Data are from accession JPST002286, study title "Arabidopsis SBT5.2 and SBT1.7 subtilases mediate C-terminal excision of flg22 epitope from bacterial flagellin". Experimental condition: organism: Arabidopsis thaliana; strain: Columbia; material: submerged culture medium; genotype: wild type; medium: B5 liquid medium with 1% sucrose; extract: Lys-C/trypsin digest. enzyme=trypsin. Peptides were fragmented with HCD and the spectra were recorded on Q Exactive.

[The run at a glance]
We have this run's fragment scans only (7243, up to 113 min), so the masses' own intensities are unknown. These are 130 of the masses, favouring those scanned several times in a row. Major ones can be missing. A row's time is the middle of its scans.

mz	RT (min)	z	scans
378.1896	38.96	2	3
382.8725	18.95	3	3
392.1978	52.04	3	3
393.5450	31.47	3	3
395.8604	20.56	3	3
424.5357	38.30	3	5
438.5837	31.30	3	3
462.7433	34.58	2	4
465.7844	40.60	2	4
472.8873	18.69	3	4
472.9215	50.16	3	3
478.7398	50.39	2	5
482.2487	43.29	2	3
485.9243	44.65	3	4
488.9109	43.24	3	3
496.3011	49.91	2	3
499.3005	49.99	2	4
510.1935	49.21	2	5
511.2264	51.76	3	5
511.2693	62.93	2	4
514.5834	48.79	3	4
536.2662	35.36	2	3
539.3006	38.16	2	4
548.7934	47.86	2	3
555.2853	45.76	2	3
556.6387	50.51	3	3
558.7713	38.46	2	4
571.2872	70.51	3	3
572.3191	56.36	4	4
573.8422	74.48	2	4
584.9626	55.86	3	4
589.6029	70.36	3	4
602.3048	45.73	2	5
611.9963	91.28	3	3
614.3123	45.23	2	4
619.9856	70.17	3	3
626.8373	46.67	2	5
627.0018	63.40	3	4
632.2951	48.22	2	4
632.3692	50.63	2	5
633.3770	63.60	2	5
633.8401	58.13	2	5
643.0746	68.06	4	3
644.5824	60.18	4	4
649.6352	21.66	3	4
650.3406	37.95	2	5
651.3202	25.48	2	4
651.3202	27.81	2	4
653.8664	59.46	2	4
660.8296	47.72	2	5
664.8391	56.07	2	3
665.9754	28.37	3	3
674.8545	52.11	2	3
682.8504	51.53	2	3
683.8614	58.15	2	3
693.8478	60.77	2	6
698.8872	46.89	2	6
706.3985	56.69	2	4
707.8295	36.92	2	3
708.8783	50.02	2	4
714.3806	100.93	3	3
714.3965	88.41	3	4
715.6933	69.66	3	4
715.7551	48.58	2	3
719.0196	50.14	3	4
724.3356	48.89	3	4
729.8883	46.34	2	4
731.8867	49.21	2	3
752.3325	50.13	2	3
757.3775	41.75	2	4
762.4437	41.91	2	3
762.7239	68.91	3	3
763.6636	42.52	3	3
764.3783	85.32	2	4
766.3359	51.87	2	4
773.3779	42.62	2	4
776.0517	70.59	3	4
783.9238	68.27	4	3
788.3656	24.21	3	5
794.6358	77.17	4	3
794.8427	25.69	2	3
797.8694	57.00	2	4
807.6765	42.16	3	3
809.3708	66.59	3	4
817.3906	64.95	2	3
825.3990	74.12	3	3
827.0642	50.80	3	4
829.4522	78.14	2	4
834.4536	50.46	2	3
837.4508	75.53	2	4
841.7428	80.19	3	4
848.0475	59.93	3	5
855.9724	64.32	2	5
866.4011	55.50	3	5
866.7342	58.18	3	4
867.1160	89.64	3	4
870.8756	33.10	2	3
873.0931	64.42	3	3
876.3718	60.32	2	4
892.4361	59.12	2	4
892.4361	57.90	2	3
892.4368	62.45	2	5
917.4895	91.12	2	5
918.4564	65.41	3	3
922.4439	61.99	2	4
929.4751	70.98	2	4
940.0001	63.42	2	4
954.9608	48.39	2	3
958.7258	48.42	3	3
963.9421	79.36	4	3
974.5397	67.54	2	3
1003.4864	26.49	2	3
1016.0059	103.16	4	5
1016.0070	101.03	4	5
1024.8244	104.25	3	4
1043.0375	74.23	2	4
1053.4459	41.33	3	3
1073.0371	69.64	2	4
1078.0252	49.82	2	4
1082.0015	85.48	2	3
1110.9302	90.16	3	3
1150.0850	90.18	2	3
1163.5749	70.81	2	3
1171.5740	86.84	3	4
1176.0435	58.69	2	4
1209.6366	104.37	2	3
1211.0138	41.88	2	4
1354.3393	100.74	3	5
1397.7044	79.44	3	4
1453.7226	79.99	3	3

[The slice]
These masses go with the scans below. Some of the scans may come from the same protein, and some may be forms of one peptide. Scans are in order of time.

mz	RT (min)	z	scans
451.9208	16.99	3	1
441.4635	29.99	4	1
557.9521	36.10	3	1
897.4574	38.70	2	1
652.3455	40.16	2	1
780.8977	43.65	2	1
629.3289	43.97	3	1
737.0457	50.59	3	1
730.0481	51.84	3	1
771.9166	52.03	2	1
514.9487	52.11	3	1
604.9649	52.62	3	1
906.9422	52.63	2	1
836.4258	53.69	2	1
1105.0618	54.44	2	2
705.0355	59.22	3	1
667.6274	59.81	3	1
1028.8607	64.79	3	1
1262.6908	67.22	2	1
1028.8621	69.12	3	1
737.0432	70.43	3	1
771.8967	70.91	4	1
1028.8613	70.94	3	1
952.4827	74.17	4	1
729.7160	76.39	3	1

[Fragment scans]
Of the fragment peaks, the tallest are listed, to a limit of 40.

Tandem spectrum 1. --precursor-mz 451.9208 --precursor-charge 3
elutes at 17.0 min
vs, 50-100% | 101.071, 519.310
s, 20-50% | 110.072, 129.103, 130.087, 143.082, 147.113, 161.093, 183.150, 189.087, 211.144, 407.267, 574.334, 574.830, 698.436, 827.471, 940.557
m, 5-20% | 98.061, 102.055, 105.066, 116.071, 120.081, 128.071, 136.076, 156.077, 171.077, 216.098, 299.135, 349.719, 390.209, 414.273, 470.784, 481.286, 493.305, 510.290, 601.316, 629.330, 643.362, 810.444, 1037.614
Interpretation: TSQPIEQRPGIK
How sure: 0.99
Also possible: none found
Peaks accounted for: 101.071 Imm-Q, 102.055 Imm-E, 129.103 y1-H2O, 130.087 y1-NH3, 147.113 y1, 161.093 a2, 171.077 b2-H2O, 183.150 internal PI-CO, 189.087 b2, 211.144 internal PI, 216.098 internal SQ, 299.135 b3-H2O, 349.719 y6++, 414.273 y4, 470.784 y8++, 519.310 y9++, 574.334 y10-H2O++, 574.830 y10-NH3++, 698.436 y6, 810.444 y7-NH3, 827.471 y7, 940.557 y8, 1037.614 y9

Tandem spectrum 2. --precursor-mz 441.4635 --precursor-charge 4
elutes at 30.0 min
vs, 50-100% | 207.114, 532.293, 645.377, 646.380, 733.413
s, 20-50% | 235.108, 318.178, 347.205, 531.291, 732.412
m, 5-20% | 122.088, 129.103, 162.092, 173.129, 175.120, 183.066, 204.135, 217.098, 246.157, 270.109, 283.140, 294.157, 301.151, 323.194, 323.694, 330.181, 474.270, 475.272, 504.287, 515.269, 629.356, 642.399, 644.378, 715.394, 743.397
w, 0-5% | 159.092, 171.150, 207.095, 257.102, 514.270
Interpretation: KWFHC(cam)STPGDSLTAR
How sure: 0.60
Also possible: none found
Peaks accounted for: 159.092 Imm-W, 175.120 y1, 246.157 y2, 330.181 y3-NH3, 347.205 y3

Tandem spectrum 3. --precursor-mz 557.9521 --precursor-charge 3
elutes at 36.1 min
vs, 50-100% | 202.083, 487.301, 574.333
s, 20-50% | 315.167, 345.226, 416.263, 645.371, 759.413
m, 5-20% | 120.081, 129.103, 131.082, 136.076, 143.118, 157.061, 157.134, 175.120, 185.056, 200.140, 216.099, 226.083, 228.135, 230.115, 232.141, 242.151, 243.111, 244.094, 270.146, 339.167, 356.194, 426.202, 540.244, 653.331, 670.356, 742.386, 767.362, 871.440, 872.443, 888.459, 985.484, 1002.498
Interpretation: SNLQNINENASAALGR
How sure: 0.99
Also possible: none found
Peaks accounted for: 175.120 y1, 185.056 b2-NH3, 200.140 internal NL-CO, 202.083 b2, 216.099 internal NE-CO, 226.083 internal NE-H2O, 228.135 internal NL, 230.115 internal ASA, 232.141 y2, 242.151 internal LQ, 243.111 internal QN, 244.094 internal NE, 315.167 b3, 345.226 y3, 356.194 internal NLQ, 416.263 y4, 426.202 b4-NH3, 487.301 y5, 540.244 b5-NH3, 574.333 y6, 645.371 y7, 653.331 b6-NH3, 670.356 b6, 742.386 y8-NH3, 759.413 y8, 888.459 y9, 1002.498 y10

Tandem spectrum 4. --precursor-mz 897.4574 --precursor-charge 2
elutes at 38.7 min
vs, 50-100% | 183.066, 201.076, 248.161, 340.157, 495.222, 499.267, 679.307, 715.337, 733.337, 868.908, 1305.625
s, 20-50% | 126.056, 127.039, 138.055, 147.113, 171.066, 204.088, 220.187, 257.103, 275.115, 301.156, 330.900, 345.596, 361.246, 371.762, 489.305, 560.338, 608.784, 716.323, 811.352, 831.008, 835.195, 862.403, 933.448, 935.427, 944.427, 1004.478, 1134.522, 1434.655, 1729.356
Interpretation: RVQDTDFAAETAQLTK
How sure: 0.99
Also possible: none found
Peaks accounted for: 147.113 y1, 248.161 y2, 361.246 y3, 489.305 y4, 499.267 b4, 560.338 y5, 608.784 b11-H2O++, 715.337 b6, 862.403 b7, 933.448 b8, 1004.478 b9, 1305.625 b12

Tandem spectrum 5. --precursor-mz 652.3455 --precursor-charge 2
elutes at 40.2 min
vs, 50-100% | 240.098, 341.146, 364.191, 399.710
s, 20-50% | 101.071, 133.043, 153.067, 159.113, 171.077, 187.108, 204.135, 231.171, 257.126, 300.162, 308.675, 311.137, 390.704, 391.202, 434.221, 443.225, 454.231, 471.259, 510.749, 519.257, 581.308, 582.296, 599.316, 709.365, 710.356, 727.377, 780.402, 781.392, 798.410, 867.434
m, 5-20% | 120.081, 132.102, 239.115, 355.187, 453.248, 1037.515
Interpretation: QQTLQQASTSVL
How sure: 0.99
Also possible: none found
Peaks accounted for: 101.071 a1, 132.102 y1, 159.113 internal SV-CO, 187.108 internal SV, 231.171 y2, 239.115 b2-H2O, 240.098 b2-NH3, 257.126 b2, 341.146 b3-NH3, 453.248 b4-H2O, 454.231 b4-NH3, 471.259 b4, 581.308 b5-H2O, 582.296 b5-NH3, 599.316 b5, 709.365 b6-H2O, 710.356 b6-NH3, 727.377 b6, 780.402 b7-H2O, 781.392 b7-NH3, 798.410 b7, 867.434 b8-H2O

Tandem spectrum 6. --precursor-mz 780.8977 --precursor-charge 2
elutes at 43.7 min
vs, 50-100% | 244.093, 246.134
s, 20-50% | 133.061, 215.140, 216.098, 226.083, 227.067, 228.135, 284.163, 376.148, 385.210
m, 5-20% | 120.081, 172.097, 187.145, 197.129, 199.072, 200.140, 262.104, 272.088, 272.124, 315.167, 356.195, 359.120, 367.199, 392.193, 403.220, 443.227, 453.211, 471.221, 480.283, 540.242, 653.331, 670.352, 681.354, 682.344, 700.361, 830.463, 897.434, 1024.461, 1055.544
Interpretation: LTSTISNLQNINEN
How sure: 0.90
Also possible: none found
Peaks accounted for: 133.061 y1, 187.145 a2, 197.129 b2-H2O, 200.140 internal NL-CO, 215.140 b2, 228.135 internal NL, 244.093 y2-H2O, 262.104 y2, 284.163 b3-H2O, 315.167 internal ISN, 356.195 internal NLQ, 359.120 y3-NH3, 376.148 y3, 385.210 b4-H2O, 403.220 b4, 443.227 internal SNLQ, 471.221 y4-H2O, 830.463 b8, 1055.544 b10-NH3

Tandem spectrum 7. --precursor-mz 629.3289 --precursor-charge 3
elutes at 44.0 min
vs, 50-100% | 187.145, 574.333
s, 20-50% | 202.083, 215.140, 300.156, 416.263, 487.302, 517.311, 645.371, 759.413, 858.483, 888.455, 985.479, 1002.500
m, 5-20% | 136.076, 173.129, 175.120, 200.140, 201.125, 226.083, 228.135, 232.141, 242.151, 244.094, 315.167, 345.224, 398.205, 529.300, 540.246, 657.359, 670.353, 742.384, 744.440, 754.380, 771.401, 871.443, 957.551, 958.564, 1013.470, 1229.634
Against scan 3, this peptide measures about 214.13 Da heavier. Recurring here: scan 3's y3, y4, y5, y6, y7, y8, y9 and y10. Moved by the same mass: that scan's b3 to 529.300 (b5 here).
Interpretation: TISNLQNINENASAALGR
How sure: 0.99
Also possible: none found
Peaks accounted for: 173.129 internal IS-CO, 175.120 y1, 187.145 a2, 200.140 internal NL-CO, 201.125 internal IS, 202.083 internal SN, 215.140 b2, 226.083 internal NE-H2O, 228.135 internal NL, 232.141 y2, 242.151 internal LQ, 244.094 internal NE, 315.167 internal ISN, 345.224 y3, 398.205 b4-H2O, 416.263 y4, 487.302 y5, 529.300 b5, 574.333 y6, 645.371 y7, 657.359 b6, 742.384 y8-NH3, 754.380 b7-NH3, 759.413 y8, 771.401 b7, 888.455 y9, 985.479 y10-NH3, 1002.500 y10, 1229.634 y12

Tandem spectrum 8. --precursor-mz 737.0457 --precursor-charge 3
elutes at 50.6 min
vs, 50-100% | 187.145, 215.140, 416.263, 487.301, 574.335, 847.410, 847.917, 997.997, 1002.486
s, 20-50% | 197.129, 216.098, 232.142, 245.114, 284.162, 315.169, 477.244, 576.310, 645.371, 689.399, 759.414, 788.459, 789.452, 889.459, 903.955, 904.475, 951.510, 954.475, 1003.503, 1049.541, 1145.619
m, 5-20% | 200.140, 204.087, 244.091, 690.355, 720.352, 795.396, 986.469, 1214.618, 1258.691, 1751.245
Against scan 7, the neutral mass is about 323.15 Da heavier. Recurring here: that scan's y2, y4, y5, y6, y7 and y8.
Interpretation: LTSTISNLQNINENASAALGR and a sodium ion in place of a proton (+21.982 Da), position not fixed by the fragments
How sure: 0.90
Also possible: none found
Peaks accounted for: 187.145 a2, 197.129 b2-H2O, 215.140 b2, 232.142 y2, 284.162 b3-H2O, 315.169 internal ISN, 416.263 y4, 487.301 y5, 574.335 y6, 645.371 y7, 759.414 y8, 795.396 y15-NH3++, 847.410 y16++, 847.917 y16++ 13C, 903.955 y17++, 954.475 y18++, 997.997 y19++

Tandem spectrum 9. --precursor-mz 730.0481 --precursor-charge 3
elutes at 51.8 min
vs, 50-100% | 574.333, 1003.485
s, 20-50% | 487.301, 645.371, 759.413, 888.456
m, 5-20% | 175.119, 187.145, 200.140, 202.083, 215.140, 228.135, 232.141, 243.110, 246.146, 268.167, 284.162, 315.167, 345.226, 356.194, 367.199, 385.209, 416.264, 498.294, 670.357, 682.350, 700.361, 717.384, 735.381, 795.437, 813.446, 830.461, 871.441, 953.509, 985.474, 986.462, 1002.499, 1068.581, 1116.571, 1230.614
Compared with scan 8, this peptide measures about 20.99 Da lighter. The peaks in common include scan 8's b2, y2, y4, y5, y6, y7 and y8.
Interpretation: LTSTISNLQNIN(deam)ENASAALGR
How sure: 0.95
Also possible: none found
Peaks accounted for: 175.119 y1, 187.145 a2, 200.140 internal NL-CO, 202.083 internal SN, 215.140 b2, 228.135 internal NL, 232.141 y2, 243.110 internal QN, 284.162 b3-H2O, 315.167 internal ISN, 345.226 y3, 356.194 internal NLQ, 385.209 b4-H2O, 416.264 y4, 487.301 y5, 498.294 b5-H2O, 574.333 y6, 645.371 y7, 700.361 b7-NH3, 717.384 b7, 759.413 y8, 813.446 b8-NH3, 830.461 b8, 888.456 y9, 985.474 y10-H2O, 986.462 y10-NH3, 1003.485 y10, 1116.571 y11, 1230.614 y12

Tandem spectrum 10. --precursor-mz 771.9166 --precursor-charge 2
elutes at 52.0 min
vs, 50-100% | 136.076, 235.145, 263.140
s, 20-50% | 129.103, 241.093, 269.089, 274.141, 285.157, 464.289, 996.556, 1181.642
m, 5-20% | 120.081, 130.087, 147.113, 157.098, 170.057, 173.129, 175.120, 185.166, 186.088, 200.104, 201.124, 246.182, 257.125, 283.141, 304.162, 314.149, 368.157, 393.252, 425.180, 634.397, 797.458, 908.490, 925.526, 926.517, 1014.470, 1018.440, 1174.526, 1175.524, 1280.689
Interpretation: VYVGQAQYGIAFVK
How sure: 0.99
Also possible: none found
Peaks accounted for: 120.081 Imm-F, 129.103 y1-H2O, 130.087 y1-NH3, 136.076 Imm-Y, 147.113 y1, 157.098 internal VG, 186.088 internal GQ, 200.104 internal QA, 235.145 a2, 246.182 y2, 257.125 internal GQA, 263.140 b2, 285.157 internal VGQ, 393.252 y3, 464.289 y4, 634.397 y6, 797.458 y7, 908.490 y8-NH3, 925.526 y8, 996.556 y9, 1181.642 y11, 1280.689 y12

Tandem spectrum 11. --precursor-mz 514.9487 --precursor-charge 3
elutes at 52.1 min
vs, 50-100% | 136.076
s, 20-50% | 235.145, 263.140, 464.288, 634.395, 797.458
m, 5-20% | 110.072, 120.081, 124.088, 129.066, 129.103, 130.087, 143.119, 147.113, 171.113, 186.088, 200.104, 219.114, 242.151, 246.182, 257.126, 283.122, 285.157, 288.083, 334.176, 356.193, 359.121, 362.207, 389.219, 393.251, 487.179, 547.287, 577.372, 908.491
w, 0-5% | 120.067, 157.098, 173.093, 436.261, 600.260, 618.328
Same neutral mass as scan 10, in a different charge state and at about the same time. Shared peaks include that scan's b2, y1, y2, y3, y4, y6 and y7.
Interpretation: VYVGQAQYGIAFVK
How sure: 0.99
Also possible: none found
Peaks accounted for: 120.081 Imm-F, 129.103 y1-H2O, 130.087 y1-NH3, 136.076 Imm-Y, 143.119 internal GI-CO, 147.113 y1, 157.098 internal VG, 171.113 internal GI, 186.088 internal GQ, 200.104 internal QA, 219.114 internal AF, 235.145 a2, 242.151 internal GIA, 246.182 y2, 257.126 internal GQA, 263.140 b2, 285.157 internal VGQ, 334.176 internal YGI, 356.193 internal VGQA, 362.207 b3, 389.219 internal GIAF, 393.251 y3, 464.288 y4, 547.287 b5, 577.372 y5, 618.328 b6, 634.395 y6, 797.458 y7, 908.491 y8-NH3

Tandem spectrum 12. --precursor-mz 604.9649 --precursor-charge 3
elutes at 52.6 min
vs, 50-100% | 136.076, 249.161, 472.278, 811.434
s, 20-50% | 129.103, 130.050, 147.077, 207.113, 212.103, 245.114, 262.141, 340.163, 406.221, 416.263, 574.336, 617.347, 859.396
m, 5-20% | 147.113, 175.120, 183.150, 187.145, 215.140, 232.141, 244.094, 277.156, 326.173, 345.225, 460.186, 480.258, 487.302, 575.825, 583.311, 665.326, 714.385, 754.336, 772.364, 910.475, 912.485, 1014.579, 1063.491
Interpretation: IYSFGGEFTPNQPIDK
How sure: 0.99
Also possible: none found
Peaks accounted for: 129.103 y1-H2O, 136.076 Imm-Y, 147.113 y1, 212.103 internal PN, 244.094 internal GGE, 245.114 y2-NH3, 249.161 a2, 262.141 y2, 277.156 b2, 326.173 internal PID, 340.163 internal PNQ, 406.221 y7++, 472.278 y4, 583.311 y5-NH3, 665.326 internal PNQPID, 714.385 y6, 811.434 y7, 912.485 y8

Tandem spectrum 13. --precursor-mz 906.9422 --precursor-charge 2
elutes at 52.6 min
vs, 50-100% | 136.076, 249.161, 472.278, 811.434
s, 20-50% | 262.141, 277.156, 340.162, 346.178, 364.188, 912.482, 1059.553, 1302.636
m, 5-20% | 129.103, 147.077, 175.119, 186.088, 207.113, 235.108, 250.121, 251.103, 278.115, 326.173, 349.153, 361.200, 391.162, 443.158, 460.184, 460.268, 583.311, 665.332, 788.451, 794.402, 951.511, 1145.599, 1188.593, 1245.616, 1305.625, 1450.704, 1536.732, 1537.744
The same neutral mass as scan 12, in a different charge state and at about the same time. The peaks in common include that scan's b2, y2, y4, y7 and y8.
Interpretation: IYSFGGEFTPNQPIDK
How sure: 0.99
Also possible: none found
Peaks accounted for: 129.103 y1-H2O, 136.076 Imm-Y, 207.113 internal SF-CO, 235.108 internal SF, 249.161 a2, 251.103 internal YS, 262.141 y2, 277.156 b2, 326.173 internal PID, 340.162 internal PNQ, 346.178 b3-H2O, 364.188 b3, 391.162 internal FGGE, 472.278 y4, 583.311 y5-NH3, 665.332 internal PNQPID, 794.402 y7-NH3, 811.434 y7, 912.482 y8, 1059.553 y9, 1188.593 y10, 1245.616 y11, 1302.636 y12, 1536.732 y14, 1537.744 y14 13C
Another precursor seems to contribute: ANYNYAANTC(cam)NGVC(cam)GHYTQVVWR [z=3] - 175.119 y1, 186.088 b2, 349.153 b3, 361.200 y2, 460.268 y3, 951.511 y7, 1305.625 y10

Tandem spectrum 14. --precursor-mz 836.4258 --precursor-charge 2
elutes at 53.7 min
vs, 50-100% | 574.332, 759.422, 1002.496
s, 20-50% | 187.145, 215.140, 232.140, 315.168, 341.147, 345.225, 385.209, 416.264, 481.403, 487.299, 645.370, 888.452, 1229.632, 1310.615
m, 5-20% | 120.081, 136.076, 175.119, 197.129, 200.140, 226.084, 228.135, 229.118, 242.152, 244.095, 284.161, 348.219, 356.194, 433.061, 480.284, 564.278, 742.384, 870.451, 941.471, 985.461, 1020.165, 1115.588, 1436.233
Same neutral mass as scan 3, at another charge, but 18 min later. Shared peaks include that scan's y3, y4, y5, y6, y7, y8, y9 and y10.
Interpretation: SNLQNINENASAALGR
How sure: 0.99
Also possible: none found
Peaks accounted for: 175.119 y1, 200.140 internal NL-CO, 226.084 internal NE-H2O, 228.135 internal NL, 232.140 y2, 242.152 internal LQ, 244.095 internal NE, 315.168 b3, 345.225 y3, 356.194 internal NLQ, 416.264 y4, 487.299 y5, 574.332 y6, 645.370 y7, 742.384 y8-NH3, 759.422 y8, 870.451 y9-H2O, 888.452 y9, 985.461 y10-NH3, 1002.496 y10, 1115.588 y11, 1229.632 y12, 1310.615 b13-NH3

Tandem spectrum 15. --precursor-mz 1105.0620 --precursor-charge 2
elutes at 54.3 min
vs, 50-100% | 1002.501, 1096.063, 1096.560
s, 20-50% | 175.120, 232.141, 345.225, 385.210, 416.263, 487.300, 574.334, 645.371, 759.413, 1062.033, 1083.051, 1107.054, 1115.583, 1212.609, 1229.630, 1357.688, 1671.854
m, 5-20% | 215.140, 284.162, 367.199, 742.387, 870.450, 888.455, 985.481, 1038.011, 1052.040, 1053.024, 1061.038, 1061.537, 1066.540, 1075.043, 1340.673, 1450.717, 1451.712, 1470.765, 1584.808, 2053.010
Interpretation: unknown

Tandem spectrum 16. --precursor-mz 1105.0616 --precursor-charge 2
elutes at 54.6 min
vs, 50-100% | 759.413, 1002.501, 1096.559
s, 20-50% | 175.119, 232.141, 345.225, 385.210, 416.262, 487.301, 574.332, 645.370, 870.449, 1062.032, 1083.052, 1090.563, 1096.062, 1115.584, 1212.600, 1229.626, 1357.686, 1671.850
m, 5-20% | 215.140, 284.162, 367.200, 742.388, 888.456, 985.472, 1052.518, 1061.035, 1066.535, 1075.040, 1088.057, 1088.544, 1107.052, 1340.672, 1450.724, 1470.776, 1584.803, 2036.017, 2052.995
Interpretation: none found

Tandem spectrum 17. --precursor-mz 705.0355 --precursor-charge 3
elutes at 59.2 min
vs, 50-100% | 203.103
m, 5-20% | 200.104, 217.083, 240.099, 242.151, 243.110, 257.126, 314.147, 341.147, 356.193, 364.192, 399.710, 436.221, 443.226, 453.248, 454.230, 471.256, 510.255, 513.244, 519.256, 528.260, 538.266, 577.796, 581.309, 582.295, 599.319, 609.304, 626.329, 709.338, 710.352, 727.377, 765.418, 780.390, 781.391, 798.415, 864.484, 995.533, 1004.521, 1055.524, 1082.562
Relative to scan 5, the neutral mass is about 809.41 Da heavier. Shared peaks include that scan's b2, b4, b5, b6 and b7.
Interpretation: QQTLQQASTSVLAQANQLPS
How sure: 0.90
Also possible: none found
Peaks accounted for: 200.104 internal QA, 203.103 y2, 240.099 b2-NH3, 242.151 internal LQ, 243.110 internal NQ, 257.126 b2, 314.147 internal QAN, 341.147 b3-NH3, 356.193 internal NQL, 453.248 b4-H2O, 454.230 b4-NH3, 471.256 b4, 581.309 b5-H2O, 582.295 b5-NH3, 599.319 b5, 710.352 b6-NH3, 727.377 b6, 781.391 b7-NH3, 798.415 b7, 1055.524 b10-H2O

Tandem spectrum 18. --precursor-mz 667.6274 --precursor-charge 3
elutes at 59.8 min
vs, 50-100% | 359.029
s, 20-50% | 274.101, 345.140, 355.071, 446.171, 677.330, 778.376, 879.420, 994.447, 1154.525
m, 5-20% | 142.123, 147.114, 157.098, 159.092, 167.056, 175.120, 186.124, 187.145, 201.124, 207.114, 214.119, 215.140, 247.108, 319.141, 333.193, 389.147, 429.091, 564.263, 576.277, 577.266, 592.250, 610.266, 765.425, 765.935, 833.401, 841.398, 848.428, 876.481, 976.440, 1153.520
Interpretation: QYNGFYSFDTTTNEWK
How sure: 0.99
Also possible: none found
Peaks accounted for: 147.114 y1, 159.092 Imm-W, 319.141 internal NGF, 333.193 y2, 345.140 internal TNE, 389.147 b3-NH3, 446.171 b4-NH3, 576.277 y4, 592.250 b5-H2O, 610.266 b5, 677.330 y5, 778.376 y6, 879.420 y7, 976.440 y8-H2O, 994.447 y8

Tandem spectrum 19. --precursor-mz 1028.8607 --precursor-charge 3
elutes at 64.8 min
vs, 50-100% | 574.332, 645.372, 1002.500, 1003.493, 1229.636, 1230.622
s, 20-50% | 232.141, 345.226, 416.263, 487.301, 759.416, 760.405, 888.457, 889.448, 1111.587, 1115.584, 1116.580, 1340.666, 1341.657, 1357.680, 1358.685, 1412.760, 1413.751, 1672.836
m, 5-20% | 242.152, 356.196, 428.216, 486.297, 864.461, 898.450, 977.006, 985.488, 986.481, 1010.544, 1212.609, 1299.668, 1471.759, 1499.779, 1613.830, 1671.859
Against scan 9, the neutral mass is about 896.44 Da heavier. Shared peaks include that scan's y3, y4, y5, y6, y7, y8, y9 and y12. Moved by the same mass: scan 9's b2 to 1111.587 (b11 here), b7 to 1613.830 (b16 here).
Interpretation: ADLGAAQNRLTSTISNLQN(deam)INENASAALGR
How sure: 0.90
Also possible: none found
Peaks accounted for: 232.141 y2, 242.152 internal LQ, 345.226 y3, 356.196 internal NLQ, 416.263 y4, 428.216 b5, 487.301 y5, 574.332 y6, 645.372 y7, 759.416 y8, 888.457 y9, 1002.500 y10, 1010.544 b10, 1111.587 b11, 1115.584 y11, 1116.580 y11 13C, 1212.609 y12-H2O, 1229.636 y23++, 1230.622 y12, 1299.668 b13, 1340.666 y13-H2O, 1341.657 y13-NH3, 1358.685 y13, 1412.760 b14, 1413.751 b14 13C, 1471.759 y14, 1499.779 b15, 1613.830 b16, 1672.836 y16

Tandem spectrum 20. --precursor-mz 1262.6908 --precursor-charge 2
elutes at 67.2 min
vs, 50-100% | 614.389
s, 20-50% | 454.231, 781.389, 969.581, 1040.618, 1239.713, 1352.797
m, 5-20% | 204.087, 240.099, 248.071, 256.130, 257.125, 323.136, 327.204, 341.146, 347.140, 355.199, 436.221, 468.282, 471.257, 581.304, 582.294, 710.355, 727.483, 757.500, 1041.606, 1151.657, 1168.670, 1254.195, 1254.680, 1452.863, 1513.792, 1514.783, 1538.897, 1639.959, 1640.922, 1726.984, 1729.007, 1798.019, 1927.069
Compared with scan 17, the neutral mass is about 411.28 Da heavier. Recurring here: scan 17's b2 and b4. Moved by the same mass: scan 17's y2 to 614.389 (y6 here).
Interpretation: QQTLQQASTSVLAQANQLPSAVLK
How sure: 0.99
Also possible: none found
Peaks accounted for: 240.099 b2-NH3, 256.130 internal PSA, 257.125 b2, 341.146 b3-NH3, 355.199 internal PSAV, 454.231 b4-NH3, 468.282 internal PSAVL, 471.257 b4, 581.304 b5-H2O, 582.294 b5-NH3, 614.389 y6, 710.355 b6-NH3, 727.483 y7, 781.389 b7-NH3, 969.581 y9, 1040.618 y10, 1151.657 y11-NH3, 1168.670 y11, 1239.713 y12, 1254.195 prec-NH3++, 1352.797 y13, 1538.897 y15, 1639.959 y16, 1726.984 y17, 1798.019 y18

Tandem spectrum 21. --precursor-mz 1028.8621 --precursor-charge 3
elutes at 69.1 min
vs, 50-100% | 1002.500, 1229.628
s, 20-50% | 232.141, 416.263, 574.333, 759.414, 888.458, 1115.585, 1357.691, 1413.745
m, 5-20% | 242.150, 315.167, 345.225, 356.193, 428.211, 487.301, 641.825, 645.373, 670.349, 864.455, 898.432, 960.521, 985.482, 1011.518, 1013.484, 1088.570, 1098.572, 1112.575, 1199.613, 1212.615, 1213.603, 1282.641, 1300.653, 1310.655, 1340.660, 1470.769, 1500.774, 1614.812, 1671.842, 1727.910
The same precursor as scan 19, but 4 min later. A modification may sit on another residue here, which would move the fragments between the two sites. Shared peaks include scan 19's y4, y5, y6, y7, y8, y9, y10 and y11.
Interpretation: ADLGAAQN(deam)RLTSTISNLQNINENASAALGR
How sure: 0.70
Also possible: ADLGAAQ(deam)NRLTSTISNLQNINENASAALGR (0.20)
Fragments explained for the leading candidate: 232.141 y2, 242.150 internal LQ, 315.167 internal ISN, 345.225 y3, 356.193 internal NLQ, 416.263 y4, 428.211 b5, 487.301 y5, 574.333 y6, 641.825 b13-H2O++, 645.373 y7, 670.349 y13-H2O++, 759.414 y8, 864.455 b17++, 888.458 y9, 898.432 b9, 1002.500 y10, 1011.518 b10, 1112.575 b11, 1115.585 y11, 1199.613 b12, 1212.615 y12-NH3, 1229.628 y12, 1282.641 b13-H2O, 1300.653 b13, 1340.660 y13-NH3, 1357.691 y13, 1413.745 b14, 1470.769 y14, 1500.774 b15, 1614.812 b16, 1671.842 y16, 1727.910 b17

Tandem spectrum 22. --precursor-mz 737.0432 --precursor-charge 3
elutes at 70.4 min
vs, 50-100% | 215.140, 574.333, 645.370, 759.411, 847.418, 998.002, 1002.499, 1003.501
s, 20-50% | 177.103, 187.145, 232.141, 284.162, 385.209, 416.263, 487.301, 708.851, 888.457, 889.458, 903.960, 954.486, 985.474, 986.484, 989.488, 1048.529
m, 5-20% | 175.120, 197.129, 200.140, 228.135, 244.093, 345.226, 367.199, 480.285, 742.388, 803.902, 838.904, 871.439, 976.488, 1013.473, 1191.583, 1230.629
Interpretation: unassigned

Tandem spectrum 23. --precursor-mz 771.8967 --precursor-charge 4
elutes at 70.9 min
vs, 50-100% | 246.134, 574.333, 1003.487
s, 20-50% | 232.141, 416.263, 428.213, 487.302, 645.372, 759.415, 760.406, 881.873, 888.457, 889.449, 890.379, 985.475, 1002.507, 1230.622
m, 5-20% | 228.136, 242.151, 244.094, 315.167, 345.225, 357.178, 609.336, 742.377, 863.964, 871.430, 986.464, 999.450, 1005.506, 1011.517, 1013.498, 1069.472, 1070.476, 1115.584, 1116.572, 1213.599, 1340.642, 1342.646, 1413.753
Interpretation: ADLGAAQNRLTSTISNLQNIN(deam)ENASAALGR
How sure: 0.40
Also possible: ADLGAAQNRLTSTISNLQNINEN(deam)ASAALGR (0.30); ADLGAAQNRLTSTISNLQN(deam)INENASAALGR (0.10)
Fragments explained for the leading candidate: 228.136 internal NL, 232.141 y2, 242.151 internal LQ, 244.094 internal EN, 315.167 internal ISN, 345.225 y3, 357.178 b4, 416.263 y4, 428.213 b5, 487.302 y5, 574.333 y6, 645.372 y7, 742.377 y8-NH3, 759.415 y8, 863.964 b17++, 871.430 y9-NH3, 888.457 y9, 985.475 y10-H2O, 986.464 y10-NH3, 1003.487 y10, 1116.572 y11, 1213.599 y12-NH3, 1230.622 y12

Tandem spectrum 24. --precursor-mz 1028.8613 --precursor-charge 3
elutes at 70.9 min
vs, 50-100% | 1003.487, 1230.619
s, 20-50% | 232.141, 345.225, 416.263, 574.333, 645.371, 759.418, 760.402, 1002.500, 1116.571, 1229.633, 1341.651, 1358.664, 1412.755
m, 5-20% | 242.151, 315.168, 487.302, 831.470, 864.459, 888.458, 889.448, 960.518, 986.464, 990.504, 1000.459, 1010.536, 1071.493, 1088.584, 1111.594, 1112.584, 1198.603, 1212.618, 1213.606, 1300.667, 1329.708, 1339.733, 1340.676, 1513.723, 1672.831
Interpretation: ADLGAAQNRLTSTISNLQNIN(deam)ENASAALGR
How sure: 0.45
Also possible: ADLGAAQNRLTSTISNLQNINEN(deam)ASAALGR (0.45)
Fragments explained for the leading candidate: 232.141 y2, 242.151 internal LQ, 315.168 internal ISN, 345.225 y3, 416.263 y4, 487.302 y5, 574.333 y6, 645.371 y7, 759.418 y8, 888.458 y9, 986.464 y10-NH3, 1003.487 y10, 1010.536 b10, 1111.594 b11, 1116.571 y11, 1212.618 y12-H2O, 1229.633 y23++, 1230.619 y12, 1340.676 y13-H2O, 1341.651 y13-NH3, 1358.664 y13, 1412.755 b14, 1672.831 y16

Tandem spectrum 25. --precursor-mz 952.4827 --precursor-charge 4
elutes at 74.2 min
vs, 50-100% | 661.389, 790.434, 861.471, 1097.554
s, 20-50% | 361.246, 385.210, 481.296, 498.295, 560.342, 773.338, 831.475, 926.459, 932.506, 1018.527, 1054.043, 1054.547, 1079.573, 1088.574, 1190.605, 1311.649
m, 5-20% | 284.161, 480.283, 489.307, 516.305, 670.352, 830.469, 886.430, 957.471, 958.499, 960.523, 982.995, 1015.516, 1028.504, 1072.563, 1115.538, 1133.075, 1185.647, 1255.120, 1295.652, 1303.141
Against scan 4, this peptide measures about 2013.00 Da heavier. Recurring here: that scan's y3, y4 and y5.
Interpretation: LTSTISNLQNINENASAALGRVQ(deam)DTDFAAETAQLTK
How sure: 0.85
Also possible: LTSTISNLQNINENASAALGR(cit)VQDTDFAAETAQLTK (0.05)
Fragments explained for the leading candidate: 284.161 b3-H2O, 361.246 y3, 385.210 b4-H2O, 489.307 y4, 498.295 b5-H2O, 516.305 b5, 560.342 y5, 661.389 y6, 790.434 y7, 830.469 b8, 861.471 y8, 926.459 y17++, 932.506 y9, 982.995 y18++, 1018.527 y19++, 1054.043 y20++, 1054.547 b10-H2O, 1072.563 b10, 1079.573 y10, 1097.554 y21++, 1133.075 y22++, 1185.647 b11, 1190.605 b23-NH3++, 1295.652 y12, 1303.141 y25-NH3++, 1311.649 y25++

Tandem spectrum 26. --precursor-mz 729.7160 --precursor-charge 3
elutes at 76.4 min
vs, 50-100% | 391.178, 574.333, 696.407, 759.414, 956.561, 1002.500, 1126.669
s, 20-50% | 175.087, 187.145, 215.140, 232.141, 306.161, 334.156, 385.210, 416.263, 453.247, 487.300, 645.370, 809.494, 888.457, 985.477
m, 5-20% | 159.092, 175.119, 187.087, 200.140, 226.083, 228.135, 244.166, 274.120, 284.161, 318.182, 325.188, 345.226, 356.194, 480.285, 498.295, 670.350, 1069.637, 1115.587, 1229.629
Against scan 9, the neutral mass is about 1.00 Da lighter. Shared peaks include that scan's y2, y3, y4, y5, y6, y7, y8 and y9. Shifted by that mass: that scan's y10 to 1002.500, y11 to 1115.587, y12 to 1229.629.
Interpretation: LTSTISNLQNINENASAALGR
How sure: 0.99
Also possible: none found
Peaks accounted for: 175.119 y1, 187.145 a2, 200.140 internal NL-CO, 215.140 b2, 228.135 internal NL, 232.141 y2, 284.161 b3-H2O, 345.226 y3, 356.194 internal NLQ, 385.210 b4-H2O, 416.263 y4, 487.300 y5, 498.295 b5-H2O, 574.333 y6, 645.370 y7, 759.414 y8, 888.457 y9, 985.477 y10-NH3, 1002.500 y10, 1115.587 y11, 1229.629 y12

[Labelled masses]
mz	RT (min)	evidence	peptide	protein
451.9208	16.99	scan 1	TSQPIEQRPGIK	NSP4
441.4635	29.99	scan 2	KWFHC(cam)STPGDSLTAR (uncertain)	NSP4 (or a close relative), if the peptide is right
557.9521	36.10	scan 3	SNLQNINENASAALGR	fliC
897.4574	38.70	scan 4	RVQDTDFAAETAQLTK	fliC
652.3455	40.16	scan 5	QQTLQQASTSVL	fliC
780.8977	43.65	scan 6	LTSTISNLQNINEN	fliC
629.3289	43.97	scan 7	TISNLQNINENASAALGR	fliC
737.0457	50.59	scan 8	LTSTISNLQNINENASAALGR and a sodium ion in place of a proton (+21.982 Da), position not fixed by the fragments	fliC
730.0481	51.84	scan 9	LTSTISNLQNIN(deam)ENASAALGR	fliC
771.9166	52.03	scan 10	VYVGQAQYGIAFVK	NSP4 (or a close relative)
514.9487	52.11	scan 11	VYVGQAQYGIAFVK	NSP4 (or a close relative)
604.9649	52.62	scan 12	IYSFGGEFTPNQPIDK	NSP4 (or a close relative)
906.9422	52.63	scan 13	IYSFGGEFTPNQPIDK	NSP4 (or a close relative)
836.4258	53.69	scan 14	SNLQNINENASAALGR	fliC
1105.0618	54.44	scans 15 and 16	no label	-
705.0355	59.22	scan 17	QQTLQQASTSVLAQANQLPS	fliC
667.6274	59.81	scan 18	QYNGFYSFDTTTNEWK	NSP4 (or a close relative)
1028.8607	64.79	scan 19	ADLGAAQNRLTSTISNLQN(deam)INENASAALGR	fliC
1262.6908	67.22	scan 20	QQTLQQASTSVLAQANQLPSAVLK	fliC
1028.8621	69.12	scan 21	ADLGAAQN(deam)RLTSTISNLQNINENASAALGR (site uncertain)	fliC
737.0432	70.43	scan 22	no label	-
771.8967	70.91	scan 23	ADLGAAQNRLTSTISNLQNIN(deam)ENASAALGR (only a guess)	fliC, if the peptide is right
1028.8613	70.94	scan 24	ADLGAAQNRLTSTISNLQNIN(deam)ENASAALGR (site uncertain)	fliC
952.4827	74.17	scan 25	LTSTISNLQNINENASAALGRVQ(deam)DTDFAAETAQLTK (site uncertain)	fliC
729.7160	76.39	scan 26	LTSTISNLQNINENASAALGR	fliC

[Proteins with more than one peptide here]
- Scans 1, 10, 11, 12, 13 and 18: 4 peptides of Thiohydroximate-O-sulfate sulfur/sulfate-lyase (nitrile-forming) NSP4 (NSP4, O04316, Arabidopsis thaliana). These scans cover residues 176-189, 253-264, 327-342 and 391-406 of its 619 residues. 3 of the peptides could also come from a close relative. Scan 2 may belong here too.
- Scans 3, 4, 5, 6, 7, 8, 9, 14, 17, 19, 20, 21, 24, 25 and 26: 10 peptides of Flagellin (fliC, Q884Y7, Pseudomonas syringae). These scans cover residues 211-279 of its 282 residues. Scan 23 may belong here too.